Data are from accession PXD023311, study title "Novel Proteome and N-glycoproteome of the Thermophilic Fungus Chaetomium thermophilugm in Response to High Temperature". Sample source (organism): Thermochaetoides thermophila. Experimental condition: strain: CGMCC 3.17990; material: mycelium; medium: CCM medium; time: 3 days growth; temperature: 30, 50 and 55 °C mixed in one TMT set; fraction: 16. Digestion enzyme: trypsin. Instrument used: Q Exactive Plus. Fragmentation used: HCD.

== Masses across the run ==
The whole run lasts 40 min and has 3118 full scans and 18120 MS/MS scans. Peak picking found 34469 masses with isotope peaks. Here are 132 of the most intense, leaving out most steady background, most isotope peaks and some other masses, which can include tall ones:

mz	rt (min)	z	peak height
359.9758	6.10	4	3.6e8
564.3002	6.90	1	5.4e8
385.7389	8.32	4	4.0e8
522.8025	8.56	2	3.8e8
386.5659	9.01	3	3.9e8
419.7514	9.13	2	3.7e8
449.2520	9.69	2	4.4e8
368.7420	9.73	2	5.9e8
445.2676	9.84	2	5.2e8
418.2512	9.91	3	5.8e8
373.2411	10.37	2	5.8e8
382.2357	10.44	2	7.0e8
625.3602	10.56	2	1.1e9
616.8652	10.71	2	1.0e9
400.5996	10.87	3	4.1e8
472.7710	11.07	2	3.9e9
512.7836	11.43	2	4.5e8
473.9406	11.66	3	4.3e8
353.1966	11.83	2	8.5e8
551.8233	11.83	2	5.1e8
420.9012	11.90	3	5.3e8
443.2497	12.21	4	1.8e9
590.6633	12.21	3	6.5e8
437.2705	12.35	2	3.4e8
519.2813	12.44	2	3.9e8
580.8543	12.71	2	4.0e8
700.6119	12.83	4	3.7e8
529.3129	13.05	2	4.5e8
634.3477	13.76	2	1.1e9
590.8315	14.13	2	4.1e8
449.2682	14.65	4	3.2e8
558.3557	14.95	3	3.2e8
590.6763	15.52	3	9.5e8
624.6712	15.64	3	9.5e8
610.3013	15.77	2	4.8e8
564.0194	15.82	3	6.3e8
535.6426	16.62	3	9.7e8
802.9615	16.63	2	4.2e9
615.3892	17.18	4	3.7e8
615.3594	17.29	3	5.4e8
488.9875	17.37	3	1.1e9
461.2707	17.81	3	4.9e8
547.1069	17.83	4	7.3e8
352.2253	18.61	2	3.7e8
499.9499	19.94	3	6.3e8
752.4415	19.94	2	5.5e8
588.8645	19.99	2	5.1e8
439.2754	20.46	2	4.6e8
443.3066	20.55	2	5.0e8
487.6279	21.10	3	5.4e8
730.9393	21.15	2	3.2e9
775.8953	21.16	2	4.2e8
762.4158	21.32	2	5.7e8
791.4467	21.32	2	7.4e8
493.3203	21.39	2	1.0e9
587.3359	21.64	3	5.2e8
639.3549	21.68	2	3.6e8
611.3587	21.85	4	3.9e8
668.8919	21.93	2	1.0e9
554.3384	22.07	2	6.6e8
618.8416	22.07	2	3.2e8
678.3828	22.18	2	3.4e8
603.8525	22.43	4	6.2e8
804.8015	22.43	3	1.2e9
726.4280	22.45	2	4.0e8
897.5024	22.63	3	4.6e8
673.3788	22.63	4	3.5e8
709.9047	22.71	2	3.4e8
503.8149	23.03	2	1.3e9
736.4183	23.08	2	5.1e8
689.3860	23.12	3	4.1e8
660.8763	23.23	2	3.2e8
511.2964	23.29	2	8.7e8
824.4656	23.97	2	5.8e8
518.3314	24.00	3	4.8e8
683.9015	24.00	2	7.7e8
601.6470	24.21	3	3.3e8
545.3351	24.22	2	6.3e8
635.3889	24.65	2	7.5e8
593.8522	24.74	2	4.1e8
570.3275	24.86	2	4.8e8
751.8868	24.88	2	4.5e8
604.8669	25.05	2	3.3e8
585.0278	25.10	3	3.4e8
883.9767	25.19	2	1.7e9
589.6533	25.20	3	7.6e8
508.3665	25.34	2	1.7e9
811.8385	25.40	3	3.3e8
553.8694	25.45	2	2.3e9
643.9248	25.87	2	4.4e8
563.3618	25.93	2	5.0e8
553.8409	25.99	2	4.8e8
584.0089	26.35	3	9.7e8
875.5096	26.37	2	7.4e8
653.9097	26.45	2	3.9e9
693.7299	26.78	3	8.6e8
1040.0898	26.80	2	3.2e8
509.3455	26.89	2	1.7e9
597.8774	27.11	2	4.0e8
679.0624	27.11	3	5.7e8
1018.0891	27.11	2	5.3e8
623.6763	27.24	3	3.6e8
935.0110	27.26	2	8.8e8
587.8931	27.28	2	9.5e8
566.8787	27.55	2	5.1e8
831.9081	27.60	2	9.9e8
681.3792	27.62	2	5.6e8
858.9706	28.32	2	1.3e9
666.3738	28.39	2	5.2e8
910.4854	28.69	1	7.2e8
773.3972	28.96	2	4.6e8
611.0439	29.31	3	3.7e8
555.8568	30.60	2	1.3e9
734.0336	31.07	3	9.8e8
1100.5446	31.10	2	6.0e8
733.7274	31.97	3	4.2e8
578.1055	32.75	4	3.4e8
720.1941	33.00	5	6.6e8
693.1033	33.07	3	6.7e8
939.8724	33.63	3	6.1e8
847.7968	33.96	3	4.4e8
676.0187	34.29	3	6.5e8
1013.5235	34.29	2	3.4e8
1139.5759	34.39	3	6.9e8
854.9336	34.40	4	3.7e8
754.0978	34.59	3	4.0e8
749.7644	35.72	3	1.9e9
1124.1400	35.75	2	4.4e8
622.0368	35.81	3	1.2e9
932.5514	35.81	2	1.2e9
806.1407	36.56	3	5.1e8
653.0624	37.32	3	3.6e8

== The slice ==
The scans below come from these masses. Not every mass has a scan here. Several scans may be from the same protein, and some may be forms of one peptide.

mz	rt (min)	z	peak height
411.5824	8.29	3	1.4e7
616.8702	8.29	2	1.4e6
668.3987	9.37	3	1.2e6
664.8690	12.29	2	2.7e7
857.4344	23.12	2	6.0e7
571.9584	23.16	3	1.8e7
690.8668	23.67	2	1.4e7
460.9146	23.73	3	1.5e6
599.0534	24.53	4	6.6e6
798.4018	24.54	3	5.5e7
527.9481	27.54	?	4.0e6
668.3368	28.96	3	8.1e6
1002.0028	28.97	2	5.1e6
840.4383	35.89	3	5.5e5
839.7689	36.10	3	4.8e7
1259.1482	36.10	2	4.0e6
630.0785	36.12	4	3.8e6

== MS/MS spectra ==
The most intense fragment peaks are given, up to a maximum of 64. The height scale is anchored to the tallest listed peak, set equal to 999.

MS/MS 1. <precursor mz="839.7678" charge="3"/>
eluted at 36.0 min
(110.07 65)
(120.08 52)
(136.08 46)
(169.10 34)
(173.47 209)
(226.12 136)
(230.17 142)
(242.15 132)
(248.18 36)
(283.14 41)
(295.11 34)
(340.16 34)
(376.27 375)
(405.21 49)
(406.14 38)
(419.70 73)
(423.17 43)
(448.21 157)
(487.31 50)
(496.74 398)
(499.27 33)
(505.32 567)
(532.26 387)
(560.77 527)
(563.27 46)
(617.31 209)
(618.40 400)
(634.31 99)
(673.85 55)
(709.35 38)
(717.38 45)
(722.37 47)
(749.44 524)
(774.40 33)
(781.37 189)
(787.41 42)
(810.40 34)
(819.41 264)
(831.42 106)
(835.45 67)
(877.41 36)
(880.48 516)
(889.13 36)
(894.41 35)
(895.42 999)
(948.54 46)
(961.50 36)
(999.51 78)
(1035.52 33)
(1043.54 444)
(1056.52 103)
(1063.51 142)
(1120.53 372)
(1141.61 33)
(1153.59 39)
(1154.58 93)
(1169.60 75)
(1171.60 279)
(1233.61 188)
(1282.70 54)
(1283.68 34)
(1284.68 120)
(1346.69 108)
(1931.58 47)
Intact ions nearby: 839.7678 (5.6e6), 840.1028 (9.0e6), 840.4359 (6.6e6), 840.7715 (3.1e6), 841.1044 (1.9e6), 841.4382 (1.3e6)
Assigned peaks: b7 at 895.42; y2 at 505.32; y4 at 749.44; y5 at 880.48; y6 at 1043.54; y3 at 618.40; y1 at 376.27; b10 at 1120.53; y7 at 1171.60; b5 at 781.37; b11 at 1233.61; intact tag at 230.17; b9 at 1063.51; internal GPA at 226.12; internal LQ at 242.15; y8 at 1284.68; b12 at 1346.69; b7-CH4SO at 831.42; b10-CH4SO at 1056.52; b4 at 634.31; y7-NH3 at 1154.58; b9-CH4SO at 999.51; b12-CH4SO at 1282.70; imm F at 120.08; y2-H2O at 487.31; internal LQY at 405.21; b3 at 563.27; imm Y at 136.08; b5-CH4SO at 717.38; internal QYM at 423.17; internal GGPA at 283.14; y7-H2O at 1153.59; b7-H2O at 877.41; internal PA at 169.10; internal YM at 295.11; b6-CH4SO at 774.40; b3-CH4SO at 499.27; a9 at 1035.52
Best candidate: (+229.16)-M(+15.99)ADAFGGPAGLLQYMMIEK(+229.16)
Est. probability: 0.99
From: Band 7 domain-containing protein (CTHT_0019930, G0S372, Chaetomium thermophilum)

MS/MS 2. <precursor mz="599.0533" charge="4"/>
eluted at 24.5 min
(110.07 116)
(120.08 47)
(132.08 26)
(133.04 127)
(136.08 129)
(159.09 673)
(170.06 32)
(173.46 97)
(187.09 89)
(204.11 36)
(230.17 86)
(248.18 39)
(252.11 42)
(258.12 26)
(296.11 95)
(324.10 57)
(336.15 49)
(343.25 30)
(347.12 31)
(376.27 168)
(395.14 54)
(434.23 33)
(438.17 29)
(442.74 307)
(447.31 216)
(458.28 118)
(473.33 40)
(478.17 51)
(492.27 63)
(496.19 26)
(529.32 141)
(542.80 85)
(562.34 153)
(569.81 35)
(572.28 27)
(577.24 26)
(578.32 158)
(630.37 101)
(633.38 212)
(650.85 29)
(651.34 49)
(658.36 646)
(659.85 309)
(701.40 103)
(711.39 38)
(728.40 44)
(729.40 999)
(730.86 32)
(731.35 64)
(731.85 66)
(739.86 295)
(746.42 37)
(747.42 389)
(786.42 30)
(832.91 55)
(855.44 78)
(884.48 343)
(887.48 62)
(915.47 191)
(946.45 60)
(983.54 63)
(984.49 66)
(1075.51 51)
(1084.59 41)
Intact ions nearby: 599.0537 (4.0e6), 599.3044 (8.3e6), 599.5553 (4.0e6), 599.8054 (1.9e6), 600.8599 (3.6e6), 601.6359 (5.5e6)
Assigned peaks: b5 at 729.40; imm W at 159.09; b4 at 658.36; y5 at 747.42; y6 at 884.48; y10^2 at 659.85; y6^2 at 442.74; y11^2 at 739.86; y2 at 447.31; y4 at 633.38; b6 at 915.47; y1 at 376.27; y9^2 at 578.32; y3 at 562.34; b3 at 529.32; imm Y at 136.08; imm C(cam) at 133.04; b2 at 458.28; imm H at 110.07; a5 at 701.40; a4 at 630.37; internal C(+57.02)Y-CO at 296.11; intact tag at 230.17; y8^2 at 542.80; y11-NH3^2 isotope at 731.85; y11-NH3^2 at 731.35; y7^2 at 492.27; y7 at 983.54; a6 at 887.48; internal C(+57.02)Y at 324.10; y12^2 at 832.91; internal C(+57.02)YA at 395.14; b7 at 1075.51; y10-NH3^2 at 651.34; internal YAT at 336.15; internal HN at 252.11; y8 at 1084.59; b5-H2O at 711.39; y9-NH3^2 at 569.81; y6-NH3^2 at 434.23; y11-H2O^2 at 730.86; internal WC(+57.02) at 347.12; b1 at 343.25; y10-H2O^2 at 650.85; internal HNAD at 438.17; internal AW at 258.12; internal C(+57.02)YAT at 496.19
Best candidate: (+229.16)-LDAEAWC(+57.02)YATVHNADAK(+229.16)
Est. probability: 0.99
From: Band 7 domain-containing protein (CTHT_0019930, G0S372, Chaetomium thermophilum)

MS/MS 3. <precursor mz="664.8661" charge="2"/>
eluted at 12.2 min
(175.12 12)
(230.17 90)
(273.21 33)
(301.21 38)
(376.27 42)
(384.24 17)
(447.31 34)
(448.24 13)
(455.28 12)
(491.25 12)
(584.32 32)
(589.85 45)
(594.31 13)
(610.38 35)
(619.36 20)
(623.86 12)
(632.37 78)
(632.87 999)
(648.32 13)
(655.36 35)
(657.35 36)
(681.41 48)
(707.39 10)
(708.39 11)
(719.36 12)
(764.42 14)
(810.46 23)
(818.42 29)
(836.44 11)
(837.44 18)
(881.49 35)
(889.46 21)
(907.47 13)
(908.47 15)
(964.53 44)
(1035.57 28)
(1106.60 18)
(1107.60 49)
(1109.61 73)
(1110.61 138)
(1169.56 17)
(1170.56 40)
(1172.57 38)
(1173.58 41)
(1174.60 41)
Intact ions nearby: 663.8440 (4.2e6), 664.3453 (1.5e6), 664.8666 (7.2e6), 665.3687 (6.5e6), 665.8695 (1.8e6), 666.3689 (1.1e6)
Assigned peaks: parent-CH4SO^2 at 632.87; intact tag at 230.17; y4 at 681.41; y7-CH4SO at 964.53; y1 at 376.27; b1 at 301.21; y6 at 881.49; b5-CH4SO at 655.36; y3 at 610.38; y2 at 447.31; a1 at 273.21; b4-CH4SO at 584.32; b6-CH4SO at 818.42; y5 at 810.46; b7-CH4SO at 889.46; b2-CH4SO at 384.24; b4 at 648.32; b2 at 448.24; b5 at 719.36; b3-CH4SO at 455.28
Best candidate: (+229.16)-AM(+15.99)AEAYAK(+229.16)
Est. probability: 0.90
From: Band 7 domain-containing protein (CTHT_0019930, G0S372, Chaetomium thermophilum)
Apparently also in the isolation window: (+229.16)-GSGYIEASTGR/2 at m/z 663.84, with y1 at 175.12; y5 at 491.25; b4 at 594.31; b5 at 707.39; b6 at 836.44; b7 at 907.47

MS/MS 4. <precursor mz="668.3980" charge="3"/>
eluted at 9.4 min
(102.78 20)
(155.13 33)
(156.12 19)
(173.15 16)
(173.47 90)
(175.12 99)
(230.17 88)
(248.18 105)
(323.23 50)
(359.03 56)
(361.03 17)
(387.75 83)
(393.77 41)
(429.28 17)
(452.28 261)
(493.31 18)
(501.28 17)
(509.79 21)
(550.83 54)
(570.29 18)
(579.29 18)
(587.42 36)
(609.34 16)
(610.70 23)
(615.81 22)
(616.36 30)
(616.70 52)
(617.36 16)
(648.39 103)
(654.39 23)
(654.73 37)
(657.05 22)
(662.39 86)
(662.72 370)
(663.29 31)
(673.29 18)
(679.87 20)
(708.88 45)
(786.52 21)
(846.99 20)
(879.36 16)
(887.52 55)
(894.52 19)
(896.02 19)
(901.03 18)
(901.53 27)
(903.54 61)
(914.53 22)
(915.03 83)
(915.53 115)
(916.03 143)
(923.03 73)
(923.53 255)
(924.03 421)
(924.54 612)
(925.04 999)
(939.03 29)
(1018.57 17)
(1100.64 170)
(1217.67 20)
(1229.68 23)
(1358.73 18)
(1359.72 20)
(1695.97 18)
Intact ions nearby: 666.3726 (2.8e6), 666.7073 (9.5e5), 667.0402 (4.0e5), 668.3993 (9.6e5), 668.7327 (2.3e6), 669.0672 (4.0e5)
Assigned peaks: parent-NH3^3 at 662.72; y5^2 at 452.28; b6 at 1100.64; b10^2 2nd isotope at 916.03; b10^2 isotope at 915.53; y1 at 175.12; intact tag at 230.17; parent-H2O^3 at 662.39; b10^2 at 915.03; y4^2 at 387.75; y5 at 903.54; b6^2 at 550.83; y3^2 at 323.23; y10^2 at 708.88; b3^2 at 393.77; b1 at 587.42; b7 at 1229.68; b3 at 786.52; y6^2 at 509.79; b8 isotope at 1359.72; y8 at 1217.67; b8^2 at 679.87; b5^2 at 493.31; b8 at 1358.73; y6 at 1018.57; y6-NH3^2 at 501.28; b4^2 at 429.28; y8^2 at 609.34
Best candidate: (+229.16)-K(+229.16)AQAQDEELK(+229.16)R
Est. probability: 0.99
From: Band 7 domain-containing protein (CTHT_0019930, G0S372, Chaetomium thermophilum)

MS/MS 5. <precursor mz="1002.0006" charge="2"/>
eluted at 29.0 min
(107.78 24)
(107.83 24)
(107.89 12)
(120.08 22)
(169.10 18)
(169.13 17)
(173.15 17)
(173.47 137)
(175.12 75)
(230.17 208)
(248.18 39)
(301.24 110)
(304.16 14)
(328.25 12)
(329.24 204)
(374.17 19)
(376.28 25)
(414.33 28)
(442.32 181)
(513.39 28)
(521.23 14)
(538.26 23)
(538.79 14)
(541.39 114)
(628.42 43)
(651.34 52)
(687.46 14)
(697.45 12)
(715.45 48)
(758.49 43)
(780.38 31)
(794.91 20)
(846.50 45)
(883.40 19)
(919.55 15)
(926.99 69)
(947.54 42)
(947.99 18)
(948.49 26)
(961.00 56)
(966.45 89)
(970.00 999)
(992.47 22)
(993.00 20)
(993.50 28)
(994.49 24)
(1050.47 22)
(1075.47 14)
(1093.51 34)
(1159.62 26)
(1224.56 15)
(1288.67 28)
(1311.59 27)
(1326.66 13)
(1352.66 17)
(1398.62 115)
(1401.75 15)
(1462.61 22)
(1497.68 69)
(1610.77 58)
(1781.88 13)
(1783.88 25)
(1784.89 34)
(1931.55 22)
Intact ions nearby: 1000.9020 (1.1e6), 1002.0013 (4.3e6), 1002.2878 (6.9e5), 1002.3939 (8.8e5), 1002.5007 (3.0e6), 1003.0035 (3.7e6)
Assigned peaks: parent-CH4SO^2 at 970.00; intact tag at 230.17; b1 at 329.24; b2 at 442.32; y12-CH4SO at 1398.62; b3 at 541.39; a1 at 301.24; y1 at 175.12; y13-CH4SO at 1497.68; y14-CH4SO at 1610.77; y5 at 651.34; b5 at 715.45; b6 at 846.50; b4 at 628.42; b7 at 947.54; y9-CH4SO at 1093.51; y6 at 780.38; b10-CH4SO at 1288.67; parent-H2O^2 isotope at 993.50; a3 at 513.39; a2 at 414.33; y11-CH4SO at 1311.59; b9-CH4SO at 1159.62; y4 at 538.26; y8-CH4SO at 992.47; imm F at 120.08; y12 at 1462.61; parent-H2O^2 at 993.00; y3-NH3 at 374.17; b10 at 1352.66; b11-CH4SO at 1401.75; y10-CH4SO at 1224.56; a7 at 919.55; y4-NH3 at 521.23; y2 at 304.16; a5 at 687.46; b5-H2O at 697.45
Best candidate: (+229.16)-VLVSSMTM(+15.99)EEIFSER
Est. probability: 0.99
From: Band 7 domain-containing protein (CTHT_0019930, G0S372, Chaetomium thermophilum)

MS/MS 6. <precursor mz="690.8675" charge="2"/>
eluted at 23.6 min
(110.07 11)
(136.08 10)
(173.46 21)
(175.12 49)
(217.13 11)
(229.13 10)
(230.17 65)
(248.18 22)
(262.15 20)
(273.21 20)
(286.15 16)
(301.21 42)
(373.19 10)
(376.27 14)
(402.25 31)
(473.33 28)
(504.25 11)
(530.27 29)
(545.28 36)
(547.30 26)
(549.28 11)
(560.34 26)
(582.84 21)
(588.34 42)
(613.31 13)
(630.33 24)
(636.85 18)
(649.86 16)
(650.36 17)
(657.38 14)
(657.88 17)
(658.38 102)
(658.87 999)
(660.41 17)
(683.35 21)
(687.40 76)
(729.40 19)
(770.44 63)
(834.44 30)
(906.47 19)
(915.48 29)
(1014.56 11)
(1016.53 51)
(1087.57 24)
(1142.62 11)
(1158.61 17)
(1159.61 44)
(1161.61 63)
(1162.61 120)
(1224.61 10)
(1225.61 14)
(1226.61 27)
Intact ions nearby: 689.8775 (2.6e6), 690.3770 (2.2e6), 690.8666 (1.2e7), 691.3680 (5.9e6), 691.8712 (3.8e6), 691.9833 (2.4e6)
Assigned peaks: parent-CH4SO^2 at 658.87; b4 at 687.40; intact tag at 230.17; b5-CH4SO at 770.44; y8-CH4SO at 1016.53; y1 at 175.12; b3 at 588.34; b1 at 301.21; b2 at 402.25; b5 at 834.44; y7-CH4SO at 915.48; y4-NH3 at 530.27; a3 at 560.34; y4 at 547.30; y5-CH4SO at 630.33; a1 at 273.21; y6-CH4SO at 729.40; y2-NH3 at 286.15; b7-CH4SO at 1014.56; b8-CH4SO at 1142.62
Best candidate: (+229.16)-ATWVM(+15.99)PFQR
Est. probability: 0.99
From: Band 7 domain-containing protein (CTHT_0019930, G0S372, Chaetomium thermophilum)

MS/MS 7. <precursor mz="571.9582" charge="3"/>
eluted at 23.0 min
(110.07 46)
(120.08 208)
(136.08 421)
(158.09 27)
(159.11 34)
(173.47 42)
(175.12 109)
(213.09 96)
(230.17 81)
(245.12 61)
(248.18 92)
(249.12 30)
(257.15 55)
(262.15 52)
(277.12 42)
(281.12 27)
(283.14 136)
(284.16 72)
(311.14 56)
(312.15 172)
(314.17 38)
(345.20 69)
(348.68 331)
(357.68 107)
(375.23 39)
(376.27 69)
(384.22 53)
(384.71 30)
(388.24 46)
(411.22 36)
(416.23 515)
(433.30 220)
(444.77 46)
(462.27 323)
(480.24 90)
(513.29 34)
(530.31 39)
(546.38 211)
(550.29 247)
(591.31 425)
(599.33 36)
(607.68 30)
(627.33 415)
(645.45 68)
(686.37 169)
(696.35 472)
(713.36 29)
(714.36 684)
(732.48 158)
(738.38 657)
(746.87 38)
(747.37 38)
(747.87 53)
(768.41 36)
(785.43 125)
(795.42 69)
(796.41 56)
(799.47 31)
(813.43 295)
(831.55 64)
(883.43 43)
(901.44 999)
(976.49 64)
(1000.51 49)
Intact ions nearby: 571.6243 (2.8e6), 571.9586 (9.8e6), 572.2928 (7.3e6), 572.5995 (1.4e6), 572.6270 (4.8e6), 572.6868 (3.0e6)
Assigned peaks: y7 at 901.44; b5 at 714.36; y6 at 738.38; b2 at 416.23; b5-H2O at 696.35; y5 at 591.31; imm Y at 136.08; b4 at 627.33; y4 at 462.27; b6 at 813.43; imm F at 120.08; a5 at 686.37; internal YF-CO at 283.14; a6 at 785.43; y1 at 175.12; intact tag at 230.17; b1 at 345.20; b6-H2O at 795.42; b7 at 976.49; y2-NH3 at 245.12; b6-NH3 at 796.41; internal YF at 311.14; y2 at 262.15; y8 at 1000.51; a2 at 388.24; y7-H2O at 883.43; internal FE at 277.12; y3 at 375.23; a4 at 599.33; b3 at 513.29; internal FE-CO at 249.12; y1-NH3 at 158.09
Best candidate: (+229.16)-DAPNSVYFESLSR
Est. probability: 0.99
From: Band 7 domain-containing protein (CTHT_0019930, G0S372, Chaetomium thermophilum)

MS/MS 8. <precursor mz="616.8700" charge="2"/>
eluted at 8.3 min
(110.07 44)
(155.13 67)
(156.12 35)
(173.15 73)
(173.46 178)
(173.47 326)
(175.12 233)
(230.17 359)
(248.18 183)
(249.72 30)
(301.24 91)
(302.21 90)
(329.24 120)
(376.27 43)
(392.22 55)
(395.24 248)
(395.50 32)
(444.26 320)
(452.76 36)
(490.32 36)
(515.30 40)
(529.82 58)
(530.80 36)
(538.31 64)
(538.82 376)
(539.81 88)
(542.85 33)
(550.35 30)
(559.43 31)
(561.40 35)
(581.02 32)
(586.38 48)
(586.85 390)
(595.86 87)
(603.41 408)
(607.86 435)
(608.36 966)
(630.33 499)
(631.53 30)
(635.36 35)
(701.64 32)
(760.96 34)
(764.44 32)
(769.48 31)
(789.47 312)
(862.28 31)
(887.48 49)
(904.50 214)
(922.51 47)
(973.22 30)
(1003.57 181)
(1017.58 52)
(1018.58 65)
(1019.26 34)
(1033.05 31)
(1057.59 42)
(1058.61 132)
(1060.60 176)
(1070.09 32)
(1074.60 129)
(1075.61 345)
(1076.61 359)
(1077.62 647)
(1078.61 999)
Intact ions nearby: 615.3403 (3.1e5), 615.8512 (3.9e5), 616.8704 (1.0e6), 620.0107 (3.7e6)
Assigned peaks: parent-NH3^2 at 608.36; b4 at 630.33; parent-H2O^2 at 607.86; y3 at 603.41; intact tag at 230.17; b2 at 444.26; y5 at 789.47; y5^2 at 395.24; y1 at 175.12; y6 at 904.50; b1 at 329.24; a1 at 301.24; b6^2 at 529.82; y6-NH3 at 887.48; y3-NH3 at 586.38; b3 at 515.30; y6^2 at 452.76
Best candidate: (+229.16)-VDADAK(+229.16)R
Est. probability: 0.95
From: Band 7 domain-containing protein (CTHT_0019930, G0S372, Chaetomium thermophilum)

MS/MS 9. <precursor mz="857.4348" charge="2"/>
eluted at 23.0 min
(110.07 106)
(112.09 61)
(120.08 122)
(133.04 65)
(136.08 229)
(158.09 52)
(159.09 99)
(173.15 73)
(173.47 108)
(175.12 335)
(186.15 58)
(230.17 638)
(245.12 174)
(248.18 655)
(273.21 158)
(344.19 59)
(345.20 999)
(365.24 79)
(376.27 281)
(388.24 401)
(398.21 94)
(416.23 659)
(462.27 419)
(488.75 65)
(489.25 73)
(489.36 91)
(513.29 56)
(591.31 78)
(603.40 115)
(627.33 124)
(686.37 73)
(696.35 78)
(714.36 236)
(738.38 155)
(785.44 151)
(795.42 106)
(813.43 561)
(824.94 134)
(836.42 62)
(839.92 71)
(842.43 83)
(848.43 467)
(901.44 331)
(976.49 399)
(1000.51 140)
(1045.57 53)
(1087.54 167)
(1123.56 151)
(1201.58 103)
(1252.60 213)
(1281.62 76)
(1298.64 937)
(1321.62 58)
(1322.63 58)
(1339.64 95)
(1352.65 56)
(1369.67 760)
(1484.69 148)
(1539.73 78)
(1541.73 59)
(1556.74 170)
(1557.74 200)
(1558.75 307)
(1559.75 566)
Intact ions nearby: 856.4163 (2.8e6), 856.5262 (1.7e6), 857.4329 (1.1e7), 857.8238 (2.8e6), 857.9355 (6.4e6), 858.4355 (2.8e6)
The same neutral mass as scan 7, at another charge and at about the same time. Shared peaks include scan 7's b6, b7, y1, y4, y5, y6, y7 and y8.
Assigned peaks: b1 at 345.20; y11 at 1298.64; y12 at 1369.67; b2 at 416.23; intact tag at 230.17; b6 at 813.43; parent-H2O^2 at 848.43; y4 at 462.27; a2 at 388.24; b7 at 976.49; y1 at 175.12; y7 at 901.44; b5 at 714.36; imm Y at 136.08; b9 at 1252.60; y2-NH3 at 245.12; y9 at 1087.54; y6 at 738.38; a6 at 785.44; b8 at 1123.56; y8 at 1000.51; b4 at 627.33; imm F at 120.08; b6-H2O at 795.42; y10 at 1201.58; b10 at 1339.64; y5 at 591.31; b5-H2O at 696.35; a5 at 686.37; imm R-NH3 at 112.09; b10-H2O isotope at 1322.63; b10-H2O at 1321.62; y12-NH3 at 1352.65; b3 at 513.29; y1-NH3 at 158.09
Best candidate: (+229.16)-DAPNSVYFESLSR
Est. probability: 0.99
From: Band 7 domain-containing protein (CTHT_0019930, G0S372, Chaetomium thermophilum)

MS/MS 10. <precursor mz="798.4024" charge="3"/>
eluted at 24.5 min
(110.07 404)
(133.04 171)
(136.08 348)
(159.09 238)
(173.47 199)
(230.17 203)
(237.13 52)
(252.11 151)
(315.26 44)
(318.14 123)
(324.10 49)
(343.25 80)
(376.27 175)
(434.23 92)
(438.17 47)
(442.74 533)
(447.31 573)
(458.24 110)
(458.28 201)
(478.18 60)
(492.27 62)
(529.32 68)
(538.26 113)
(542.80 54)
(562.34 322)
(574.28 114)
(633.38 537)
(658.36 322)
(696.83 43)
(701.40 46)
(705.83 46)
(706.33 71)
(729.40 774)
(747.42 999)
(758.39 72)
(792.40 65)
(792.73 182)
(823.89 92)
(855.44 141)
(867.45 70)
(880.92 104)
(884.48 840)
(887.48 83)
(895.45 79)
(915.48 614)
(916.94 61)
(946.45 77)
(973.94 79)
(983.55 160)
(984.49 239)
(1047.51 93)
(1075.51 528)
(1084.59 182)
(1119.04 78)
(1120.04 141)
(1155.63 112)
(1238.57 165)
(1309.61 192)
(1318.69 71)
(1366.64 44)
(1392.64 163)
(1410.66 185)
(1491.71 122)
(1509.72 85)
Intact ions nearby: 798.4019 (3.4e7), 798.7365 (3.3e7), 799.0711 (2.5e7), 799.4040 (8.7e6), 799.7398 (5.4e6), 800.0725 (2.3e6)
Same neutral mass as scan 2, at another charge and at about the same time. The peaks in common include that scan's y4, y5, y6, y6^2, y7, y7^2, y8 and y8^2.
Assigned peaks: y5 at 747.42; y6 at 884.48; b5 at 729.40; b6 at 915.48; y2 at 447.31; y4 at 633.38; y6^2 at 442.74; b7 at 1075.51; imm H at 110.07; imm Y at 136.08; b4 at 658.36; y3 at 562.34; imm W at 159.09; intact tag at 230.17; b2 at 458.28; b9 at 1309.61; b10 at 1410.66; y8 at 1084.59; parent-NH3^3 at 792.73; y1 at 376.27; imm C(cam) at 133.04; b8 at 1238.57; b10-H2O at 1392.64; y7 at 983.55; internal HN at 252.11; b11-H2O at 1491.71; y9 at 1155.63; b13^2 at 880.92; a7 at 1047.51; y6-NH3^2 at 434.23; b12^2 at 823.89; b11 at 1509.72; a6 at 887.48; b1 at 343.25; b15^2 at 973.94; y10 at 1318.69; y6-NH3 at 867.45; b3 at 529.32; parent-H2O^3 at 792.40; y7^2 at 492.27; y8^2 at 542.80; internal VH at 237.13; internal C(+57.02)Y at 324.10; internal HNAD at 438.17; a5 at 701.40; a1 at 315.26
Best candidate: (+229.16)-LDAEAWC(+57.02)YATVHNADAK(+229.16)
Est. probability: 0.99
From: Band 7 domain-containing protein (CTHT_0019930, G0S372, Chaetomium thermophilum)

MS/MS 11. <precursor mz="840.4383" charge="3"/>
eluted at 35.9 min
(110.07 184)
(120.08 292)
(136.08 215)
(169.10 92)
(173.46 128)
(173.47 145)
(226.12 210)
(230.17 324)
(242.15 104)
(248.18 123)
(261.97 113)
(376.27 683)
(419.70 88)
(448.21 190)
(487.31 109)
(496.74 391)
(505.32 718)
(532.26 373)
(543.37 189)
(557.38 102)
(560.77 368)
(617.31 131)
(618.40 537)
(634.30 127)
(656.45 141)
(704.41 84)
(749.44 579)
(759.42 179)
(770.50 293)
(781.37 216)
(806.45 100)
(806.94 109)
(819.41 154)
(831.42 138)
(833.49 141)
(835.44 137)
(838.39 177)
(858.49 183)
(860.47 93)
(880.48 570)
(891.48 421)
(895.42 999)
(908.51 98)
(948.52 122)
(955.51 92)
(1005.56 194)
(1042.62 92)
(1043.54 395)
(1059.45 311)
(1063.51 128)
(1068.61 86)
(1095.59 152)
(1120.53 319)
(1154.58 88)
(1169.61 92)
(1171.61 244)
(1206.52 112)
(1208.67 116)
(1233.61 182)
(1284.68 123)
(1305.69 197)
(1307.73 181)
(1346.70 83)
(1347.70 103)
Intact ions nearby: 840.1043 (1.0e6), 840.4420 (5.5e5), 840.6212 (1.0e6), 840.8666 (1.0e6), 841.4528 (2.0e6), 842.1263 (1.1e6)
Assigned peaks: b7 at 895.42; y2 at 505.32; y1 at 376.27; y4 at 749.44; y5 at 880.48; y3 at 618.40; y6 at 1043.54; intact tag at 230.17; b10 at 1120.53; imm F at 120.08; y7 at 1171.61; b5 at 781.37; imm Y at 136.08; internal GPA at 226.12; b11 at 1233.61; b6 at 838.39; b7-CH4SO at 831.42; b9 at 1063.51; b4 at 634.30; y8 at 1284.68; y2-H2O at 487.31; internal LQ at 242.15; b12 isotope at 1347.70; internal PA at 169.10; b11-CH4SO at 1169.61; y7-NH3 at 1154.58; b12 at 1346.70
Best candidate: (+229.16)-M(+15.99)ADAFGGPAGLLQYMMIEK(+229.16) selected as M+2
Est. probability: 0.99
From: Band 7 domain-containing protein (CTHT_0019930, G0S372, Chaetomium thermophilum)

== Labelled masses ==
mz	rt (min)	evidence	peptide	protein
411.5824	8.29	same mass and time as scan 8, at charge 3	(+229.16)-VDADAK(+229.16)R	Band 7 domain-containing protein (G0S372)
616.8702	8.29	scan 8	(+229.16)-VDADAK(+229.16)R	Band 7 domain-containing protein (G0S372)
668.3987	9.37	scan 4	(+229.16)-K(+229.16)AQAQDEELK(+229.16)R	Band 7 domain-containing protein (G0S372)
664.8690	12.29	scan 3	(+229.16)-AM(+15.99)AEAYAK(+229.16)	Band 7 domain-containing protein (G0S372)
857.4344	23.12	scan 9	(+229.16)-DAPNSVYFESLSR	Band 7 domain-containing protein (G0S372)
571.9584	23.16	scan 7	(+229.16)-DAPNSVYFESLSR	Band 7 domain-containing protein (G0S372)
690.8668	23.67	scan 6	(+229.16)-ATWVM(+15.99)PFQR	Band 7 domain-containing protein (G0S372)
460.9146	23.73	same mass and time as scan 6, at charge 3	(+229.16)-ATWVM(+15.99)PFQR	Band 7 domain-containing protein (G0S372)
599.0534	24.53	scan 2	(+229.16)-LDAEAWC(+57.02)YATVHNADAK(+229.16)	Band 7 domain-containing protein (G0S372)
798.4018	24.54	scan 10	(+229.16)-LDAEAWC(+57.02)YATVHNADAK(+229.16)	Band 7 domain-containing protein (G0S372)
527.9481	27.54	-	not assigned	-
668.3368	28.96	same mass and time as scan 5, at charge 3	(+229.16)-VLVSSMTM(+15.99)EEIFSER	Band 7 domain-containing protein (G0S372)
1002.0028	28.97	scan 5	(+229.16)-VLVSSMTM(+15.99)EEIFSER	Band 7 domain-containing protein (G0S372)
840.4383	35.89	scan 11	(+229.16)-M(+15.99)ADAFGGPAGLLQYMMIEK(+229.16) selected as M+2	Band 7 domain-containing protein (G0S372)
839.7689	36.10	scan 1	(+229.16)-M(+15.99)ADAFGGPAGLLQYMMIEK(+229.16)	Band 7 domain-containing protein (G0S372)
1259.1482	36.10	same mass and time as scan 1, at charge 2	(+229.16)-M(+15.99)ADAFGGPAGLLQYMMIEK(+229.16)	Band 7 domain-containing protein (G0S372)
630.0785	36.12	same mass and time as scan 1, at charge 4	(+229.16)-M(+15.99)ADAFGGPAGLLQYMMIEK(+229.16)	Band 7 domain-containing protein (G0S372)

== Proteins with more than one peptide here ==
- Scans 1, 2, 3, 4, 5, 6, 7, 8, 9, 10 and 11: 8 peptides of Band 7 domain-containing protein (CTHT_0019930, G0S372, Chaetomium thermophilum). These scans cover residues 29-37, 151-165, 197-209, 302-312, 387-393, 431-447 and 460-486 of its 582 residues.